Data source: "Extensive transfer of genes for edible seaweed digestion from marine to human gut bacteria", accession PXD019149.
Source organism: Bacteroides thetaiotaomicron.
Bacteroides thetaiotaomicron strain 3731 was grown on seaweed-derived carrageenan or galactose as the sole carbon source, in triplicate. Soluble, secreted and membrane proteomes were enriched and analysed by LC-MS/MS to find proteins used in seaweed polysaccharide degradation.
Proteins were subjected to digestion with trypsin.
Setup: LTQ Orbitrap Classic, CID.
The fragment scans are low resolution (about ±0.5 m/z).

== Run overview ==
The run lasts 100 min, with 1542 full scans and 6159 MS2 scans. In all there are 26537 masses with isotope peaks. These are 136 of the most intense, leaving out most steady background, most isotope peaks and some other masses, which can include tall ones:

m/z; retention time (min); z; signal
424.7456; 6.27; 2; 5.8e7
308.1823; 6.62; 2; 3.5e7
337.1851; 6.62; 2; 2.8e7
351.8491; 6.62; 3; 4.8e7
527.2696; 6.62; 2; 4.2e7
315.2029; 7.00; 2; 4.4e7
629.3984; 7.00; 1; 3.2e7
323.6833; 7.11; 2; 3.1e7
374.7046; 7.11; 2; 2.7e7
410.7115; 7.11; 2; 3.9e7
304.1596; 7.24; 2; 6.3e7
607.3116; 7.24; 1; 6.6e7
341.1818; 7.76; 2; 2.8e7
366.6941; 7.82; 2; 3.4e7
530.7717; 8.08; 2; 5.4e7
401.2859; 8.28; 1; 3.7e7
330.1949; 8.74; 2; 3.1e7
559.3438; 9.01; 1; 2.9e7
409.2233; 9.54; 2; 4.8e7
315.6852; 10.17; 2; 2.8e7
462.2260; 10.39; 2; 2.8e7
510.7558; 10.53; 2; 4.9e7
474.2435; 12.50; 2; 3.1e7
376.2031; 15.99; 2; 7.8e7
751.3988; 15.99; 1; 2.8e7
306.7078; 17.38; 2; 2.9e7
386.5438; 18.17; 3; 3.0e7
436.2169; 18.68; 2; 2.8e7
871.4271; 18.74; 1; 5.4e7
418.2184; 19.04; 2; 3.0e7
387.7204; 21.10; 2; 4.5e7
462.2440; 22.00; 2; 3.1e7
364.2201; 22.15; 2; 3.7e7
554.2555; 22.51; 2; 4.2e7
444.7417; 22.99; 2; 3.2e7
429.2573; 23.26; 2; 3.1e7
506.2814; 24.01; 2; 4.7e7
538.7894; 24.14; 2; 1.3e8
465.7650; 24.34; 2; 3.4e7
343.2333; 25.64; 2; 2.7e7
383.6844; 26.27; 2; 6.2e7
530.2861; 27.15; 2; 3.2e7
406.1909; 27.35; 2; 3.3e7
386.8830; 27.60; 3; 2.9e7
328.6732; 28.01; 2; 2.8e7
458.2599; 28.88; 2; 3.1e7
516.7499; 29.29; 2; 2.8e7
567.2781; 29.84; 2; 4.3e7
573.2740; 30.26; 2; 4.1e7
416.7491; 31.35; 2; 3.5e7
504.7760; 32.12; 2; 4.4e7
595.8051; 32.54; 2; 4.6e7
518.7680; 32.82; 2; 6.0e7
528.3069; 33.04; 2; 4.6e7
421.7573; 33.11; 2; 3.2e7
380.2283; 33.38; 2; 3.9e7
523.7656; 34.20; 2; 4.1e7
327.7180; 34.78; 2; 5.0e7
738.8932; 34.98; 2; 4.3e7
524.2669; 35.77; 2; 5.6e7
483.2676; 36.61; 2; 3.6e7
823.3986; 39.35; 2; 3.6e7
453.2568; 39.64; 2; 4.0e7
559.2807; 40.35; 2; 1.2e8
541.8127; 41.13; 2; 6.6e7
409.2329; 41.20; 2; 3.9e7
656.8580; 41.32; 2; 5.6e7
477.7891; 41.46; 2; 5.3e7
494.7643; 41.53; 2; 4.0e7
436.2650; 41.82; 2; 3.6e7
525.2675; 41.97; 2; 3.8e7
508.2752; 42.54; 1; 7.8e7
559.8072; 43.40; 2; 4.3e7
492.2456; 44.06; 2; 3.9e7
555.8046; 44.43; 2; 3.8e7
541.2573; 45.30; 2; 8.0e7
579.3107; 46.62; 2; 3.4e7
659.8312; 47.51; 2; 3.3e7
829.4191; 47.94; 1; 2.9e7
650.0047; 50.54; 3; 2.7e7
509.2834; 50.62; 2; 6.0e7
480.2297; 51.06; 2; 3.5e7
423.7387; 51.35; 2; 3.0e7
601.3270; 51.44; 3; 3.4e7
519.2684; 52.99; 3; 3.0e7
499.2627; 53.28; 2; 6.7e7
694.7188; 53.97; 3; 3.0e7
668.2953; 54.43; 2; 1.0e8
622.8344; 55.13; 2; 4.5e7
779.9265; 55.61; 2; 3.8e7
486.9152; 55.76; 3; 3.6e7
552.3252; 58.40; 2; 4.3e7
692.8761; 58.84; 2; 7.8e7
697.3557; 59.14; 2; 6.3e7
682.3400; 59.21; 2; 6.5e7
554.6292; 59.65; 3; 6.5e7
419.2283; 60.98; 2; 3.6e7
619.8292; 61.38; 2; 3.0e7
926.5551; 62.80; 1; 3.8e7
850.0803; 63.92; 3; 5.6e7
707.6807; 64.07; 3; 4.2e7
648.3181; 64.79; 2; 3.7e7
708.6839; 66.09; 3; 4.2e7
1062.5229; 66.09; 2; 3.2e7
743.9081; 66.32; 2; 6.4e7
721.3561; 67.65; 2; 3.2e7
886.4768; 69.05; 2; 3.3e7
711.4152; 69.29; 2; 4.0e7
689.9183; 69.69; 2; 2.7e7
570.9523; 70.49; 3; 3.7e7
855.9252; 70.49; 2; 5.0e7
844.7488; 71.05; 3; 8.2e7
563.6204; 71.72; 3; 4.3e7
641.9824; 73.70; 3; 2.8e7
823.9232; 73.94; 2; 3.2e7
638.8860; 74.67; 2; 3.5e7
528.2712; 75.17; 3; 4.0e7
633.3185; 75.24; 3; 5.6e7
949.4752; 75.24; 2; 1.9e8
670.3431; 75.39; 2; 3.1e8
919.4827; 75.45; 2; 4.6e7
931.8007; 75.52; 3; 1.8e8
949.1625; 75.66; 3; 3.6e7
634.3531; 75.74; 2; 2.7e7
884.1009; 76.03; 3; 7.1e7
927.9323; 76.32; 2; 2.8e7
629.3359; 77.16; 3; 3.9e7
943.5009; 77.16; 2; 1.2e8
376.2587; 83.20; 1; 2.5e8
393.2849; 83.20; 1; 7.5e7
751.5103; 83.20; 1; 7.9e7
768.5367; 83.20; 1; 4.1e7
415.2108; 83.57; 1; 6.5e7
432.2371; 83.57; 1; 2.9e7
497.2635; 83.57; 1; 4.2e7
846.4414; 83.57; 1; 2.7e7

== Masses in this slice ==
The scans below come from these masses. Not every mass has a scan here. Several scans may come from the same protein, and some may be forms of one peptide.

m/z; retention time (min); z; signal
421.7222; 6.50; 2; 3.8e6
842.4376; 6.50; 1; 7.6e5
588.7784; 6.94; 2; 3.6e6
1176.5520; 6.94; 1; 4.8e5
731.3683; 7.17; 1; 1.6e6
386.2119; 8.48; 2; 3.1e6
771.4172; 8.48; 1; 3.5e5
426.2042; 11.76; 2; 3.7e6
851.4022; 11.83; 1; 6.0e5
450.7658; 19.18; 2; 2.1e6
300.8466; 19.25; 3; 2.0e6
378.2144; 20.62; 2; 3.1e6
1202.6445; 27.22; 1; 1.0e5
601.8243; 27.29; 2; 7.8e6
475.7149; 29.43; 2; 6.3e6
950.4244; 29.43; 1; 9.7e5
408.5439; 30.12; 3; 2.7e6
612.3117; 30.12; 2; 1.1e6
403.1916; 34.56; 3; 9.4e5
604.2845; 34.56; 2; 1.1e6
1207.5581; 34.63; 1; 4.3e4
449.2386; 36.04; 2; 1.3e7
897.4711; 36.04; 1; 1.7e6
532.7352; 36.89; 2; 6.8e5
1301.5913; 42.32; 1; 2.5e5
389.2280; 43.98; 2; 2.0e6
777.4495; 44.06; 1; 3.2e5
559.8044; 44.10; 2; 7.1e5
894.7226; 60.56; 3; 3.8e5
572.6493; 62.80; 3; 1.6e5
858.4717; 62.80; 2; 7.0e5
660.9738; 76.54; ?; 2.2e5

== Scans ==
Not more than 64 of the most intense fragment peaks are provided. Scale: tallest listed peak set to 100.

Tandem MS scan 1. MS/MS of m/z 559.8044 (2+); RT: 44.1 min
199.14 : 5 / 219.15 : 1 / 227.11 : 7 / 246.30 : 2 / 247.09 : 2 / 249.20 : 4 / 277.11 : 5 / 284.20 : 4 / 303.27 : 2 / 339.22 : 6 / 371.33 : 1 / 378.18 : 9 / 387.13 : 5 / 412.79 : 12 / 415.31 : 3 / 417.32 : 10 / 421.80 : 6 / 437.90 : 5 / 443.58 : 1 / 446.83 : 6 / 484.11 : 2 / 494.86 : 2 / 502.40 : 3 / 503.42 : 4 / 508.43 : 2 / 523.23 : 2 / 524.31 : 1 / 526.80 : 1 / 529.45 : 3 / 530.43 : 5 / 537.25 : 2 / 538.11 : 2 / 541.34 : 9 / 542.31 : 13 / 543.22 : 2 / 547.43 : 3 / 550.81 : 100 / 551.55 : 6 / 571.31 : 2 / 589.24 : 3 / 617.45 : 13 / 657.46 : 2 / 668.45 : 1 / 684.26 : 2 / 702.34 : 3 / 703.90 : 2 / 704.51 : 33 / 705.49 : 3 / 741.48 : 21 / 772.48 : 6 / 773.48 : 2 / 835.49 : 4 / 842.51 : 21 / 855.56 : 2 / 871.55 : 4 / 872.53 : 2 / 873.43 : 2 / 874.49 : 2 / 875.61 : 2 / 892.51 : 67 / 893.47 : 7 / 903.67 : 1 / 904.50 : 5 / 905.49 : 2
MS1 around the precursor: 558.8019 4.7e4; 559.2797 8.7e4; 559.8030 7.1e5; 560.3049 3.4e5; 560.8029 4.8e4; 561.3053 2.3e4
Sequences that fit:
- LIGMSSLNQR [99%]
From: Enolase (eno, Q89Z05)
Peak assignments: {"303.27": "y2", "417.32": "y3", "530.43": "y4", "617.45": "y5", "704.51": "y6", "835.49": "y7", "892.51": "y8", "446.83": "y8++", "503.42": "y9++", "284.20": "b3", "415.31": "b4", "502.40": "b5", "702.34": "b7", "550.81": "prec-H2O++", "705.49": "y6 isotope", "893.47": "y8 isotope"}

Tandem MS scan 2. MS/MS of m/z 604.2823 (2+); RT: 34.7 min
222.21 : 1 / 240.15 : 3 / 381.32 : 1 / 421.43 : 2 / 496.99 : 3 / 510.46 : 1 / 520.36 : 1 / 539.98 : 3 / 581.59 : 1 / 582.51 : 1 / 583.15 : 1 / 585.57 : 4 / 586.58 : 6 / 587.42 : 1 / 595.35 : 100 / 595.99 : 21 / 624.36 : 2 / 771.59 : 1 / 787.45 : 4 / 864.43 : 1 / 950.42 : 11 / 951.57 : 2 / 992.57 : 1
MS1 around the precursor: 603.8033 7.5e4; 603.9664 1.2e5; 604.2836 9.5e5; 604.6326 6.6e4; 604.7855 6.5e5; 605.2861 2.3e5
Sequences that fit:
- EKYYNEFSK [99%]
From: DUF4890 domain-containing protein (K0H07_01870, A0AAW4Z2D2)
Peak assignments: {"381.32": "y3", "787.45": "y6", "950.42": "y7", "539.98": "y8++", "240.15": "b2-H2O", "595.35": "prec-H2O++", "951.57": "y7 isotope"}

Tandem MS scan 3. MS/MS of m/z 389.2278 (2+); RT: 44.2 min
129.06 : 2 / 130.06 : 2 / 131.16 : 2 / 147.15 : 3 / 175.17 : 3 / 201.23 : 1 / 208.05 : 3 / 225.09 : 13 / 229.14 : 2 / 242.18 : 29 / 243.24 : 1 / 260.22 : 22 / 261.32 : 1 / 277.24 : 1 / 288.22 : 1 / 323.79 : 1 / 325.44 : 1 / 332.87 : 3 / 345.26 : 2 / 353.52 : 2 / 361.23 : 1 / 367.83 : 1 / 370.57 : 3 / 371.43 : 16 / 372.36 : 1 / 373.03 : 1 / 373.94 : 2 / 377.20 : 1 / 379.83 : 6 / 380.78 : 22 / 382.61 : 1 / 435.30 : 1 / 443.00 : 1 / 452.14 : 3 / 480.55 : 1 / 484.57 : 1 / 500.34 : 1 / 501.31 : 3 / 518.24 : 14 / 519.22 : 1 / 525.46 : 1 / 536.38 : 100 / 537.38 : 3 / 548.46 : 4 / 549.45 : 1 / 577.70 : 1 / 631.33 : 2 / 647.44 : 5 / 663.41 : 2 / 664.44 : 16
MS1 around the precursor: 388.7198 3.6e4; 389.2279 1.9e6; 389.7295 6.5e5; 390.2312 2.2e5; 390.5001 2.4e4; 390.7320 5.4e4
Sequences that fit:
- EALGFIK [85%]
From: DUF3853 family protein (K0H07_26440, A0AAW4ZGT5)
Peak assignments: {"147.15": "y1", "260.22": "y2", "518.24": "b5", "631.33": "b6", "129.06": "y1-H2O", "242.18": "y2-H2O", "519.22": "b5 isotope"}

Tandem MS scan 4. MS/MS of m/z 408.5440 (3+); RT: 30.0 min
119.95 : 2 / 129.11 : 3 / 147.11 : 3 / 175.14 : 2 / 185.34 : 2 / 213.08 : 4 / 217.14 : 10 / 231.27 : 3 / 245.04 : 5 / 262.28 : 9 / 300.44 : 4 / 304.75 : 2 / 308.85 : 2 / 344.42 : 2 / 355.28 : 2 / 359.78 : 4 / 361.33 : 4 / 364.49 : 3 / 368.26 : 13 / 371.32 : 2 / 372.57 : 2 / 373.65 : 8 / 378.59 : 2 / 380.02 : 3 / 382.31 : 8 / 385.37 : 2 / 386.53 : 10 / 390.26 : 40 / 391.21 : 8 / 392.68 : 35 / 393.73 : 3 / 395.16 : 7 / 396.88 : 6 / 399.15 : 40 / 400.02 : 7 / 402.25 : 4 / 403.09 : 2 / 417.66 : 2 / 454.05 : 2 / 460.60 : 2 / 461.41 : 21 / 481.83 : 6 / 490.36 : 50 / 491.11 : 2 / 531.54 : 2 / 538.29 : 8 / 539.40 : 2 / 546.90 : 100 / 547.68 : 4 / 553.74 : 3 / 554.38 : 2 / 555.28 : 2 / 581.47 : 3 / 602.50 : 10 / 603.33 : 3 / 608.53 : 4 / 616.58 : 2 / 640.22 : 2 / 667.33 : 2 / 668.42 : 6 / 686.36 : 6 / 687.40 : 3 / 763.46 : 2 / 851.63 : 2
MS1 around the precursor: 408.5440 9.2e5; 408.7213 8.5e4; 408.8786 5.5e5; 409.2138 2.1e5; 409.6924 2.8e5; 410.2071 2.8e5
Sequences that fit:
- MLKDQFAQSR [99%]
From: DUF4890 domain-containing protein (K0H07_01870, A0AAW4Z2D2)
Peak assignments: {"175.14": "y1", "262.28": "y2", "390.26": "y3", "461.41": "y4", "608.53": "y5", "304.75": "y5++", "490.36": "y8++", "546.90": "y9++", "763.46": "b6", "382.31": "b6++", "217.14": "a2", "391.21": "y3 isotope"}

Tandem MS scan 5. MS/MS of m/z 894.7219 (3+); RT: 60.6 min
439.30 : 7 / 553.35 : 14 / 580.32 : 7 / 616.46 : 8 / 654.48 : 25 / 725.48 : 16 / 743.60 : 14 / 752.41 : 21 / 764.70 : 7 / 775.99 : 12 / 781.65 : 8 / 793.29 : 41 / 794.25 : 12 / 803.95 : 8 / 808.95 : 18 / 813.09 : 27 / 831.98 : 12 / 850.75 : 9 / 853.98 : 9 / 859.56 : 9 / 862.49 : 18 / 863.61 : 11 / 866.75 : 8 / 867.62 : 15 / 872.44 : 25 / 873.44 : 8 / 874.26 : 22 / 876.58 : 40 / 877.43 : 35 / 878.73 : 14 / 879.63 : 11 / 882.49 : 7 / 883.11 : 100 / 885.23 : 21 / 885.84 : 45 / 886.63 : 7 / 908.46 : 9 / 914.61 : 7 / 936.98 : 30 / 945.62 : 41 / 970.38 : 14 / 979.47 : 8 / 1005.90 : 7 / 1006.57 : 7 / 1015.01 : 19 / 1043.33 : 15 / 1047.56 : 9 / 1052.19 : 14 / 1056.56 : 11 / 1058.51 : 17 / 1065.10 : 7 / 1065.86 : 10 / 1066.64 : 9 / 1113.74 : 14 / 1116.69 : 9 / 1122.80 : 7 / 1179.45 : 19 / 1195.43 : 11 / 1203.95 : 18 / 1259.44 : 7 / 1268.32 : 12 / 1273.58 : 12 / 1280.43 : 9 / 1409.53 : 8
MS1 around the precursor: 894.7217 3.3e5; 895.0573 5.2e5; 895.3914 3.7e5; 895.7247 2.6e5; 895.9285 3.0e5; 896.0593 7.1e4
Sequences that fit:
- GDM(+15.99)LM(+15.99)NVDGTLTENTGEFATNYEK [99%]
From: Na(+)-translocating NADH-quinone reductase subunit C (nqrC, A0A6I0QNP5)
Peak assignments: {"439.30": "y3", "553.35": "y4", "654.48": "y5", "725.48": "y6", "872.44": "y7", "1058.51": "y9", "1273.58": "y11", "752.41": "y13++", "808.95": "y14++", "859.56": "y15++", "945.62": "y17++", "1052.19": "y19++", "793.29": "b7", "908.46": "b8", "1179.45": "b11", "1280.43": "b12", "1409.53": "b13", "813.09": "b15++", "979.47": "b18++", "1015.01": "b19++", "1065.86": "b20++", "1122.80": "b21++", "1203.95": "b22++", "1116.69": "y20-H2O++", "803.95": "b15-H2O++", "970.38": "b18-H2O++", "1005.90": "b19-H2O++", "1056.56": "b20-H2O++", "1113.74": "b21-H2O++", "1259.44": "b23-H2O++", "794.25": "b7 isotope", "873.44": "y7 isotope"}

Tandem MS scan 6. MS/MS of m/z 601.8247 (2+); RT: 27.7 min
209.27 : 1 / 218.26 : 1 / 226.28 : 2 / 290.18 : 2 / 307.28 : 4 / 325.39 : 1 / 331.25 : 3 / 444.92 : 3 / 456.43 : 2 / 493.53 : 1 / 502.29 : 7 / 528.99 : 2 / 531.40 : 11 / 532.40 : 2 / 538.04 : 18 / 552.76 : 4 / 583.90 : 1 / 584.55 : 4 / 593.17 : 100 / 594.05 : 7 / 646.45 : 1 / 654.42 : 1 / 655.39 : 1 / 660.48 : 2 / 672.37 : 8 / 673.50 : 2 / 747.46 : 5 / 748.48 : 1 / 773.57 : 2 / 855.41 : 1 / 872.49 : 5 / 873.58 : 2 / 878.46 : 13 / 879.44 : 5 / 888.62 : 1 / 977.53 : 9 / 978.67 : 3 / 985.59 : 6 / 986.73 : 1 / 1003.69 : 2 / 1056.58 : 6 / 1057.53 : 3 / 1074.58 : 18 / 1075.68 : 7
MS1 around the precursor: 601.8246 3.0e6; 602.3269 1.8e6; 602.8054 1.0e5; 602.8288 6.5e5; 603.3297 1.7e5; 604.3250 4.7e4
Sequences that fit:
- KPVMTDAEIAK [99%]
From: DUF4890 domain-containing protein (K0H07_01870, A0AAW4Z2D2)
Peak assignments: {"331.25": "y3", "531.40": "y5", "747.46": "y7", "878.46": "y8", "977.53": "y9", "1074.58": "y10", "538.04": "y10++", "672.37": "b6", "872.49": "b8", "985.59": "b9", "307.28": "b3-H2O", "593.17": "prec-H2O++", "532.40": "y5 isotope", "673.50": "b6 isotope", "748.48": "y7 isotope", "873.58": "b8 isotope", "879.44": "y8 isotope", "978.67": "y9 isotope", "986.73": "b9 isotope", "1075.68": "y10 isotope"}

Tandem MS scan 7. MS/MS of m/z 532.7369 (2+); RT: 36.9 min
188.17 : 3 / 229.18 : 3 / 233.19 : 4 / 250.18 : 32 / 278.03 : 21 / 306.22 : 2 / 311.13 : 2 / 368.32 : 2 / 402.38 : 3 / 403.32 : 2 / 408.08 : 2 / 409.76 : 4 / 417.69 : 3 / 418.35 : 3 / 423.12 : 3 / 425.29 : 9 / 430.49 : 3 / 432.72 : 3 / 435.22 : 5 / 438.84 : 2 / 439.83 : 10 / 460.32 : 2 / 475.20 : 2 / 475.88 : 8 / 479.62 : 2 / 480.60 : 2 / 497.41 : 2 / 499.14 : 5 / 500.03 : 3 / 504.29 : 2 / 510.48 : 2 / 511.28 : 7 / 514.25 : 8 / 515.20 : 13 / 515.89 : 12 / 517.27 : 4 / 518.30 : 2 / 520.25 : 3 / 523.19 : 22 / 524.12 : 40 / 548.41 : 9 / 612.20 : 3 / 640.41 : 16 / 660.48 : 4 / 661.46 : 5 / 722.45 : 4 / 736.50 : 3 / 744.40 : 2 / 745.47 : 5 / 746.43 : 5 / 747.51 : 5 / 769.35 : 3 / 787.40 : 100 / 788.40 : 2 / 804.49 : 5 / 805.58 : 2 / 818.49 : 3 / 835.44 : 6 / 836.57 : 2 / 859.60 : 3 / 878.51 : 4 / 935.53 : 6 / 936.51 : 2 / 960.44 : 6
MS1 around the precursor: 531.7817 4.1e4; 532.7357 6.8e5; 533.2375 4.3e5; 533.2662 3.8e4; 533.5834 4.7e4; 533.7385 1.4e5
Sequences that fit:
- NYFENSYK [95%]
From: BlaI/MecI/CopY family transcriptional regulator (DW011_22300, A0A0N7I9H1)
Peak assignments: {"511.28": "y4", "640.41": "y5", "787.40": "y6", "278.03": "b2", "425.29": "b3", "769.35": "y6-H2O", "408.08": "b3-NH3", "250.18": "a2", "524.12": "prec-H2O++", "788.40": "y6 isotope"}

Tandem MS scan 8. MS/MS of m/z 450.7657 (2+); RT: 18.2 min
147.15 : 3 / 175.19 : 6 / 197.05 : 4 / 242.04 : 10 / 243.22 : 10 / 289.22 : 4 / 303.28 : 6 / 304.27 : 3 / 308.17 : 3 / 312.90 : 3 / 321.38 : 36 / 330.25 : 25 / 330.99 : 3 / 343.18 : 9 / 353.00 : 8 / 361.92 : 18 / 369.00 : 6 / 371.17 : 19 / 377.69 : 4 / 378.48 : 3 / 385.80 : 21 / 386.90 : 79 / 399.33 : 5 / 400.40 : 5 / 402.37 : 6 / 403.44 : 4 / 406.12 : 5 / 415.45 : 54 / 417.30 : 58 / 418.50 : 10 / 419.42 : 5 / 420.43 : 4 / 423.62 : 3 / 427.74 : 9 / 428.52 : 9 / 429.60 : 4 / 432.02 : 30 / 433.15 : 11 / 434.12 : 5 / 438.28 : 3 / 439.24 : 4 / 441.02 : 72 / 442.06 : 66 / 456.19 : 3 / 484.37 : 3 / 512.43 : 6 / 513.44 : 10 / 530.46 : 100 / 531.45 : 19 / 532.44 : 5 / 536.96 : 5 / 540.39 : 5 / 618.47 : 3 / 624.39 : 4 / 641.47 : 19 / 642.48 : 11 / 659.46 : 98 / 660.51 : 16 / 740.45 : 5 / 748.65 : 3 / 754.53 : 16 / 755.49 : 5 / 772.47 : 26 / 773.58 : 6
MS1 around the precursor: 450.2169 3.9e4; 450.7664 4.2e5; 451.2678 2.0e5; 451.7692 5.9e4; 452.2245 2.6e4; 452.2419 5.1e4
Sequences that fit:
- AGIEINRK [99%]
From: Large ribosomal subunit protein bL20 (rplT, Q8AAN9)
Peak assignments: {"147.15": "y1", "303.28": "y2", "417.30": "y3", "530.46": "y4", "659.46": "y5", "330.25": "y5++", "772.47": "y6", "386.90": "y6++", "415.45": "y7++", "242.04": "b3", "371.17": "b4", "484.37": "b5", "754.53": "b7", "399.33": "y3-H2O", "513.44": "y4-NH3", "641.47": "y5-H2O", "531.45": "y4 isotope", "660.51": "y5 isotope", "773.58": "y6 isotope"}

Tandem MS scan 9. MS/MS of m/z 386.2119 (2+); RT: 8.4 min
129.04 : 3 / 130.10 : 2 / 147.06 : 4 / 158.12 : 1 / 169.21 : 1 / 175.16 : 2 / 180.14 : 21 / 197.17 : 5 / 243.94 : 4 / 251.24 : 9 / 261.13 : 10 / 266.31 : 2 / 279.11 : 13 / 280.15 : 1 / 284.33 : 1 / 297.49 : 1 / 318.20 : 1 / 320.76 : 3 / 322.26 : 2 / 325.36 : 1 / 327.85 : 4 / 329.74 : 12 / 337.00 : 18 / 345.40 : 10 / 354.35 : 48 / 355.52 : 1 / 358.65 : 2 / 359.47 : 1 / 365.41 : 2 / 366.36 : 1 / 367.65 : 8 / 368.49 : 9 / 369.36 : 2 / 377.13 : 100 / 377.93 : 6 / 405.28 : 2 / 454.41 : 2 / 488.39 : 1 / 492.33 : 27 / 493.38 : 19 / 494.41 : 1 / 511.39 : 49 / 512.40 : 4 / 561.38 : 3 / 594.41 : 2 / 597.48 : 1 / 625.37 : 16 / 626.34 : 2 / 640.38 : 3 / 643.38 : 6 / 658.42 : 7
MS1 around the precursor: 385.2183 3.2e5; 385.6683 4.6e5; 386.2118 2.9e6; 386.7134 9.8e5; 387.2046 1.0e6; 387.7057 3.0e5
Sequences that fit:
- LM(+15.99)GGLHK [98%]
From: Large ribosomal subunit protein bL20 (rplT, Q8AAN9)
Peak assignments: {"147.06": "y1", "511.39": "y5", "658.42": "y6", "329.74": "y6++", "261.13": "b2", "625.37": "b6", "640.38": "y6-H2O", "377.13": "prec-H2O++", "512.40": "y5 isotope", "626.34": "b6 isotope"}

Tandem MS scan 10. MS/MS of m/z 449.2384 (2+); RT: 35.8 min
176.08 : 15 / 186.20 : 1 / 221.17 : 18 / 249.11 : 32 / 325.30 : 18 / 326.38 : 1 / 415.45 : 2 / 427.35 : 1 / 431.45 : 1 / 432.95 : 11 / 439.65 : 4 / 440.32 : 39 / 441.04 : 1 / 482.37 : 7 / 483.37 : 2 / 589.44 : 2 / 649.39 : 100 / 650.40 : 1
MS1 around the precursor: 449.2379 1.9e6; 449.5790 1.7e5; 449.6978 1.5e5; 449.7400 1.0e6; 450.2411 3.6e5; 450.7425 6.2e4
Sequences that fit:
- FTPIYEK [85%]
From: DUF4890 domain-containing protein (K0H07_01870, A0AAW4Z2D2)
Peak assignments: {"649.39": "y5", "325.30": "y5++", "249.11": "b2", "221.17": "a2", "440.32": "prec-H2O++", "650.40": "y5 isotope"}

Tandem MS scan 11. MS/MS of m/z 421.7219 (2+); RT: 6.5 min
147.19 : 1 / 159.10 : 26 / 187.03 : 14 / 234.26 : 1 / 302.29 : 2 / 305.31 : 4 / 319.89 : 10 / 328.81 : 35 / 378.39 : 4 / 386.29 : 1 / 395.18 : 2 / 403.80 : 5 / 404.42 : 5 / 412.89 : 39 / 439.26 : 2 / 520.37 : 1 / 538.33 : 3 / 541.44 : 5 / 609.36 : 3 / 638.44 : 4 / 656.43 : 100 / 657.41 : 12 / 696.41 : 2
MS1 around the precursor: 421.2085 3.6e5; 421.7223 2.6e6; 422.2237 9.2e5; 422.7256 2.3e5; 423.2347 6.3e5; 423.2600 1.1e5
Sequences that fit:
- SVN(+0.98)HVASK [99%]
From: Large ribosomal subunit protein bL20 (rplT, Q8AAN9)
Peak assignments: {"147.19": "y1", "234.26": "y2", "305.31": "y3", "404.42": "y4", "541.44": "y5", "656.43": "y6", "328.81": "y6++", "378.39": "y7++", "187.03": "b2", "302.29": "b3", "439.26": "b4", "538.33": "b5", "609.36": "b6", "696.41": "b7", "386.29": "y4-H2O", "638.44": "y6-H2O", "319.89": "y6-H2O++", "520.37": "b5-H2O", "159.10": "a2", "412.89": "prec-H2O++", "657.41": "y6 isotope"}

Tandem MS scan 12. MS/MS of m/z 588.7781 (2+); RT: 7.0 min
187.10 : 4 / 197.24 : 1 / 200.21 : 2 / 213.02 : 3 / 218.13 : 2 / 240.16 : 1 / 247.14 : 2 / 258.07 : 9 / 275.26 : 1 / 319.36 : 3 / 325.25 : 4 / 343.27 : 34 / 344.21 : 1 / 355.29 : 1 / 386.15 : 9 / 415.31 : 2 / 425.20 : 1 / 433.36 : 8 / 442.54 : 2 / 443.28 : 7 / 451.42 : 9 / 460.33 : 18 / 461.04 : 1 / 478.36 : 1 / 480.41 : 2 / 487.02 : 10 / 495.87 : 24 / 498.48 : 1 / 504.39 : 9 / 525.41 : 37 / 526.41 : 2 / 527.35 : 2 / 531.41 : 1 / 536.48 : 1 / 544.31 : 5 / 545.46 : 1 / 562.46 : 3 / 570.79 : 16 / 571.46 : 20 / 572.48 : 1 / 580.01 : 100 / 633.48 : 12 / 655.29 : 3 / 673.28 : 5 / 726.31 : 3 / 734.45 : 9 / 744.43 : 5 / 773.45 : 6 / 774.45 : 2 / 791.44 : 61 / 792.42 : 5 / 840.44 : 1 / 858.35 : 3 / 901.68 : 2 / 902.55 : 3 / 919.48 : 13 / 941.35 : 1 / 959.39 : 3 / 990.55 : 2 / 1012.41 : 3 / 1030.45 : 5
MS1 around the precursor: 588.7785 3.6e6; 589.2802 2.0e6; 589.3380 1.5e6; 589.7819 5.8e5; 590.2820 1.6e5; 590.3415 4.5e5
Sequences that fit:
- DAAQGTEANTAK [99%]
From: DUF4890 domain-containing protein (K0H07_01870, A0AAW4Z2D2)
Peak assignments: {"319.36": "y3", "433.36": "y4", "504.39": "y5", "633.48": "y6", "734.45": "y7", "791.44": "y8", "919.48": "y9", "460.33": "y9++", "990.55": "y10", "495.87": "y10++", "187.10": "b2", "258.07": "b3", "386.15": "b4", "443.28": "b5", "544.31": "b6", "673.28": "b7", "744.43": "b8", "858.35": "b9", "959.39": "b10", "1030.45": "b11", "773.45": "y8-H2O", "902.55": "y9-NH3", "451.42": "y9-H2O++", "487.02": "y10-H2O++", "655.29": "b7-H2O", "726.31": "b8-H2O", "1012.41": "b11-H2O", "580.01": "prec-H2O++", "545.46": "b6 isotope", "792.42": "y8 isotope"}

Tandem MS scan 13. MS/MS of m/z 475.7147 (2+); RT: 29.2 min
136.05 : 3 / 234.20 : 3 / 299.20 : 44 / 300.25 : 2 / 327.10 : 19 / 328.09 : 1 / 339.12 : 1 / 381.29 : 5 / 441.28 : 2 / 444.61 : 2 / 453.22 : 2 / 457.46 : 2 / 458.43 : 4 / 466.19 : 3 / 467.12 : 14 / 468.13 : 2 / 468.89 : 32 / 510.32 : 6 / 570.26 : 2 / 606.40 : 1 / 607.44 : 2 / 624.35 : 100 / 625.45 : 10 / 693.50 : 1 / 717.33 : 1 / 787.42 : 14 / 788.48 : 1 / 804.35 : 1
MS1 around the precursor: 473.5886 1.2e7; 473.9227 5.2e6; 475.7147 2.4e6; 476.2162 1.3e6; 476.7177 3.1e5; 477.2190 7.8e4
Sequences that fit:
- YYNEFSK [99%]
From: DUF4890 domain-containing protein (K0H07_01870, A0AAW4Z2D2)
Peak assignments: {"234.20": "y2", "381.29": "y3", "510.32": "y4", "624.35": "y5", "787.42": "y6", "327.10": "b2", "570.26": "b4", "717.33": "b5", "804.35": "b6", "299.20": "a2", "625.45": "y5 isotope", "788.48": "y6 isotope"}

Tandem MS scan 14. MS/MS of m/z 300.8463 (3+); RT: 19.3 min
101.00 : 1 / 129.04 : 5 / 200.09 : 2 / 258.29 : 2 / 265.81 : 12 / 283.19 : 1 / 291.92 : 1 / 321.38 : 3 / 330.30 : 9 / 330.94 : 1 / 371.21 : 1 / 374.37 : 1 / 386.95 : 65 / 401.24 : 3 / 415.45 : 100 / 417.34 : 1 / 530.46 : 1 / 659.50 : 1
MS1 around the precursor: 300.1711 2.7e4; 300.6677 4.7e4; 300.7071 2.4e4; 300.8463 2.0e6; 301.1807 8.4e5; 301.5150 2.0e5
Same neutral mass as scan 8, in a different charge state. Recurring here: that scan's b4, y3, y5, y5++, y6++ and y7++.
Sequences that fit:
- AGIEINRK [99%]
From: Large ribosomal subunit protein bL20 (rplT, Q8AAN9)
Peak assignments: {"417.34": "y3", "265.81": "y4++", "659.50": "y5", "330.30": "y5++", "386.95": "y6++", "415.45": "y7++", "129.04": "b2", "371.21": "b4", "321.38": "y5-H2O++"}

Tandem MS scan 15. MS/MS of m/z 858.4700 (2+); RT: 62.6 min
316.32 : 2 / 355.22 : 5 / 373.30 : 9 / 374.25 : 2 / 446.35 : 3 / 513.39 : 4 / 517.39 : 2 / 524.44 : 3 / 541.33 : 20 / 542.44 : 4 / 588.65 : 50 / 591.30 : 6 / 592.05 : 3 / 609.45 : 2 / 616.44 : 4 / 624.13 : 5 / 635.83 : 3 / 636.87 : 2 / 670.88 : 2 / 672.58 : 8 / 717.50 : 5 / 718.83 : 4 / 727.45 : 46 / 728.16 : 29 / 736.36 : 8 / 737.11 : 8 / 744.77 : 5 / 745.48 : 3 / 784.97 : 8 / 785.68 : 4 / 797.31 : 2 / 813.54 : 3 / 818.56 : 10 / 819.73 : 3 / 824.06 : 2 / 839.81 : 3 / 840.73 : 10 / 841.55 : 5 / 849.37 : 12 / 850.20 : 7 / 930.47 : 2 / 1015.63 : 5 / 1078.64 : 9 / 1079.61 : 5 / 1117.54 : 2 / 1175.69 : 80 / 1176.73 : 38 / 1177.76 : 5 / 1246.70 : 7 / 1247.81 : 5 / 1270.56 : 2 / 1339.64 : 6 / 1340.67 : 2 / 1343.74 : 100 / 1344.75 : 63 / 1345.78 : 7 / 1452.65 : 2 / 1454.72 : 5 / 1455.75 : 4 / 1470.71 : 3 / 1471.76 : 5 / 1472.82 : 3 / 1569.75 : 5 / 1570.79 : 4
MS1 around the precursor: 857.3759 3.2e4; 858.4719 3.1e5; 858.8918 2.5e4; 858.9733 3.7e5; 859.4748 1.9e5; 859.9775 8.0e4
Sequences that fit:
- FPQPAPPYTTVASIVK [99%]
From: BlaI/MecI/CopY family transcriptional regulator (DW011_22300, A0A0N7I9H1)
Peak assignments: {"446.35": "y4", "517.39": "y5", "616.44": "y6", "717.50": "y7", "818.56": "y8", "1078.64": "y10", "1175.69": "y11", "588.65": "y11++", "1246.70": "y12", "1343.74": "y13", "672.58": "y13++", "1471.76": "y14", "736.36": "y14++", "784.97": "y15++", "373.30": "b3", "541.33": "b5", "1270.56": "b12", "1470.71": "b14", "1569.75": "b15", "1454.72": "y14-NH3", "727.45": "y14-H2O++", "355.22": "b3-H2O", "1339.64": "b13-H2O", "513.39": "a5", "849.37": "prec-H2O++", "374.25": "b3 isotope", "542.44": "b5 isotope", "819.73": "y8 isotope", "1079.61": "y10 isotope", "1176.73": "y11 isotope", "1247.81": "y12 isotope", "1344.75": "y13 isotope", "1455.75": "y14-NH3 isotope", "1472.82": "y14 isotope", "1570.79": "b15 isotope"}

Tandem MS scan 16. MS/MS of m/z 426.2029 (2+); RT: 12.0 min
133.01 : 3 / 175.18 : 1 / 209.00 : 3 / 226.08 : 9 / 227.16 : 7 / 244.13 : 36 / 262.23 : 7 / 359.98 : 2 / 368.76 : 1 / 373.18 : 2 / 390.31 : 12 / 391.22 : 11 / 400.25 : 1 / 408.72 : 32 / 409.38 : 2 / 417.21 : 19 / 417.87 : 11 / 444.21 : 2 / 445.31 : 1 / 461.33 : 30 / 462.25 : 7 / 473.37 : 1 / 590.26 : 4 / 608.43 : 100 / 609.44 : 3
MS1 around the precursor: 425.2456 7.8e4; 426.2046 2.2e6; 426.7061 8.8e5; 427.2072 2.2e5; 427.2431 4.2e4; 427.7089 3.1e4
Relative to scan 4, the neutral mass is about 372.22 Da lighter. Shared peaks include that scan's y1, y2, y3, y4 and y5. Moved by the same mass: scan 4's b6 to 391.22 (b3 here).
Sequences that fit:
- DQFAQSR [99%]
From: DUF4890 domain-containing protein (K0H07_01870, A0AAW4Z2D2)
Peak assignments: {"175.18": "y1", "262.23": "y2", "390.31": "y3", "461.33": "y4", "608.43": "y5", "244.13": "b2", "391.22": "b3", "462.25": "b4", "590.26": "b5", "226.08": "b2-H2O", "373.18": "b3-H2O", "417.21": "prec-H2O++", "609.44": "y5 isotope"}

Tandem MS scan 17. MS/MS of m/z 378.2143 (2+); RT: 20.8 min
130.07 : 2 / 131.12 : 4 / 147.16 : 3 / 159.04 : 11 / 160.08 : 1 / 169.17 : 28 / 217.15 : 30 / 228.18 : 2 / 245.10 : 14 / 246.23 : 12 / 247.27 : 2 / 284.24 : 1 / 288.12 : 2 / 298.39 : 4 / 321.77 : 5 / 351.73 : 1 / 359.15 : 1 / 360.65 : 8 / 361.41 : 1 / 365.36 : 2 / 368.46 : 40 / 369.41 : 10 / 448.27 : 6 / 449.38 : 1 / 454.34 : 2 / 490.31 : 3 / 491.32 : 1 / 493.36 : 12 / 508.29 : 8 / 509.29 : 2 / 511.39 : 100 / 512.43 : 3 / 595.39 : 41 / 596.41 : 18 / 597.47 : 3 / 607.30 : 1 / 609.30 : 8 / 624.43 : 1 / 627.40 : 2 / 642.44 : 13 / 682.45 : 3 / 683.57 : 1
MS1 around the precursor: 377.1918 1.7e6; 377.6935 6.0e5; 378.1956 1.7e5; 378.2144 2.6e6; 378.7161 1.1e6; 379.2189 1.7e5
Against scan 9, the neutral mass is about 16.00 Da lighter. Recurring here: scan 9's y1 and y5. Shifted by that mass, divided by the ion's charge: scan 9's b2 to 245.10, b6 to 609.30, y6 to 642.44, y6++ to 321.77.
Sequences that fit:
- LMGGLHK [99%]
From: Large ribosomal subunit protein bL20 (rplT, Q8AAN9)
Peak assignments: {"147.16": "y1", "511.39": "y5", "642.44": "y6", "321.77": "y6++", "245.10": "b2", "609.30": "b6", "493.36": "y5-H2O", "217.15": "a2", "512.43": "y5 isotope"}

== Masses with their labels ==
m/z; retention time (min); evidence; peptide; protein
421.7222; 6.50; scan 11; SVN(+0.98)HVASK; rplT
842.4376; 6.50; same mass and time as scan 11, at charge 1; SVN(+0.98)HVASK; rplT
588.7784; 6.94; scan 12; DAAQGTEANTAK; DUF4890 domain-containing protein (A0AAW4Z2D2)
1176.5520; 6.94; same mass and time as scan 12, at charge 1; DAAQGTEANTAK; DUF4890 domain-containing protein (A0AAW4Z2D2)
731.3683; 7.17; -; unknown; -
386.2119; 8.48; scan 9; LM(+15.99)GGLHK; rplT
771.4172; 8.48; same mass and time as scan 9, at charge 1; LM(+15.99)GGLHK; rplT
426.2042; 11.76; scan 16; DQFAQSR; DUF4890 domain-containing protein (A0AAW4Z2D2)
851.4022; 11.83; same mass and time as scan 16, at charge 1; DQFAQSR; DUF4890 domain-containing protein (A0AAW4Z2D2)
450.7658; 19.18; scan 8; AGIEINRK; rplT
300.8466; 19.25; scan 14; AGIEINRK; rplT
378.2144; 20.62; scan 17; LMGGLHK; rplT
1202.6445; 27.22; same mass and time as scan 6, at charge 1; KPVMTDAEIAK; DUF4890 domain-containing protein (A0AAW4Z2D2)
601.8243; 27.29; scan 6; KPVMTDAEIAK; DUF4890 domain-containing protein (A0AAW4Z2D2)
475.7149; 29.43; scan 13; YYNEFSK; DUF4890 domain-containing protein (A0AAW4Z2D2)
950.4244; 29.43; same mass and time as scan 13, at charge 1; YYNEFSK; DUF4890 domain-containing protein (A0AAW4Z2D2)
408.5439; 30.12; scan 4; MLKDQFAQSR; DUF4890 domain-containing protein (A0AAW4Z2D2)
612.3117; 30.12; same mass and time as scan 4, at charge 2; MLKDQFAQSR; DUF4890 domain-containing protein (A0AAW4Z2D2)
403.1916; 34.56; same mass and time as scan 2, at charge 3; EKYYNEFSK; DUF4890 domain-containing protein (A0AAW4Z2D2)
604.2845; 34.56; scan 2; EKYYNEFSK; DUF4890 domain-containing protein (A0AAW4Z2D2)
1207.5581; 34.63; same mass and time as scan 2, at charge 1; EKYYNEFSK; DUF4890 domain-containing protein (A0AAW4Z2D2)
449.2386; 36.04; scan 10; FTPIYEK; DUF4890 domain-containing protein (A0AAW4Z2D2)
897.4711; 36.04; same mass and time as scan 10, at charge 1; FTPIYEK; DUF4890 domain-containing protein (A0AAW4Z2D2)
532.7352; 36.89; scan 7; NYFENSYK; BlaI/MecI/CopY family transcriptional regulator (A0A0N7I9H1)
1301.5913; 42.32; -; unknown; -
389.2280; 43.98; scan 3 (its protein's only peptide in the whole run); EALGFIK; DUF3853 family protein (A0AAW4ZGT5) (rests on one peptide)
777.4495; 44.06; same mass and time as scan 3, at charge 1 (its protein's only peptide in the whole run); EALGFIK; DUF3853 family protein (A0AAW4ZGT5) (rests on one peptide)
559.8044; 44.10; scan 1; LIGMSSLNQR; eno
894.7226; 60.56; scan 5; GDM(+15.99)LM(+15.99)NVDGTLTENTGEFATNYEK; nqrC
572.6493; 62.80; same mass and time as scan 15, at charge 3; FPQPAPPYTTVASIVK; BlaI/MecI/CopY family transcriptional regulator (A0A0N7I9H1)
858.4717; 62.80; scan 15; FPQPAPPYTTVASIVK; BlaI/MecI/CopY family transcriptional regulator (A0A0N7I9H1)
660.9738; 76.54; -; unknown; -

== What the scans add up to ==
- Scans 2, 4, 6, 10, 12, 13 and 16: 7 peptides of DUF4890 domain-containing protein (K0H07_01870, A0AAW4Z2D2). These scans cover residues 62-68, 88-99, 103-123 and 130-138 of its 194 residues.
- Scans 7 and 15: 2 peptides of BlaI/MecI/CopY family transcriptional regulator (DW011_22300, A0A0N7I9H1). These scans cover residues 30-45 and 84-91 of its 121 residues.
- Scans 8, 9, 11, 14 and 17: 3 peptides of Large ribosomal subunit protein bL20 (rplT, Q8AAN9). These scans cover residues 4-11 and 79-93 of its 116 residues.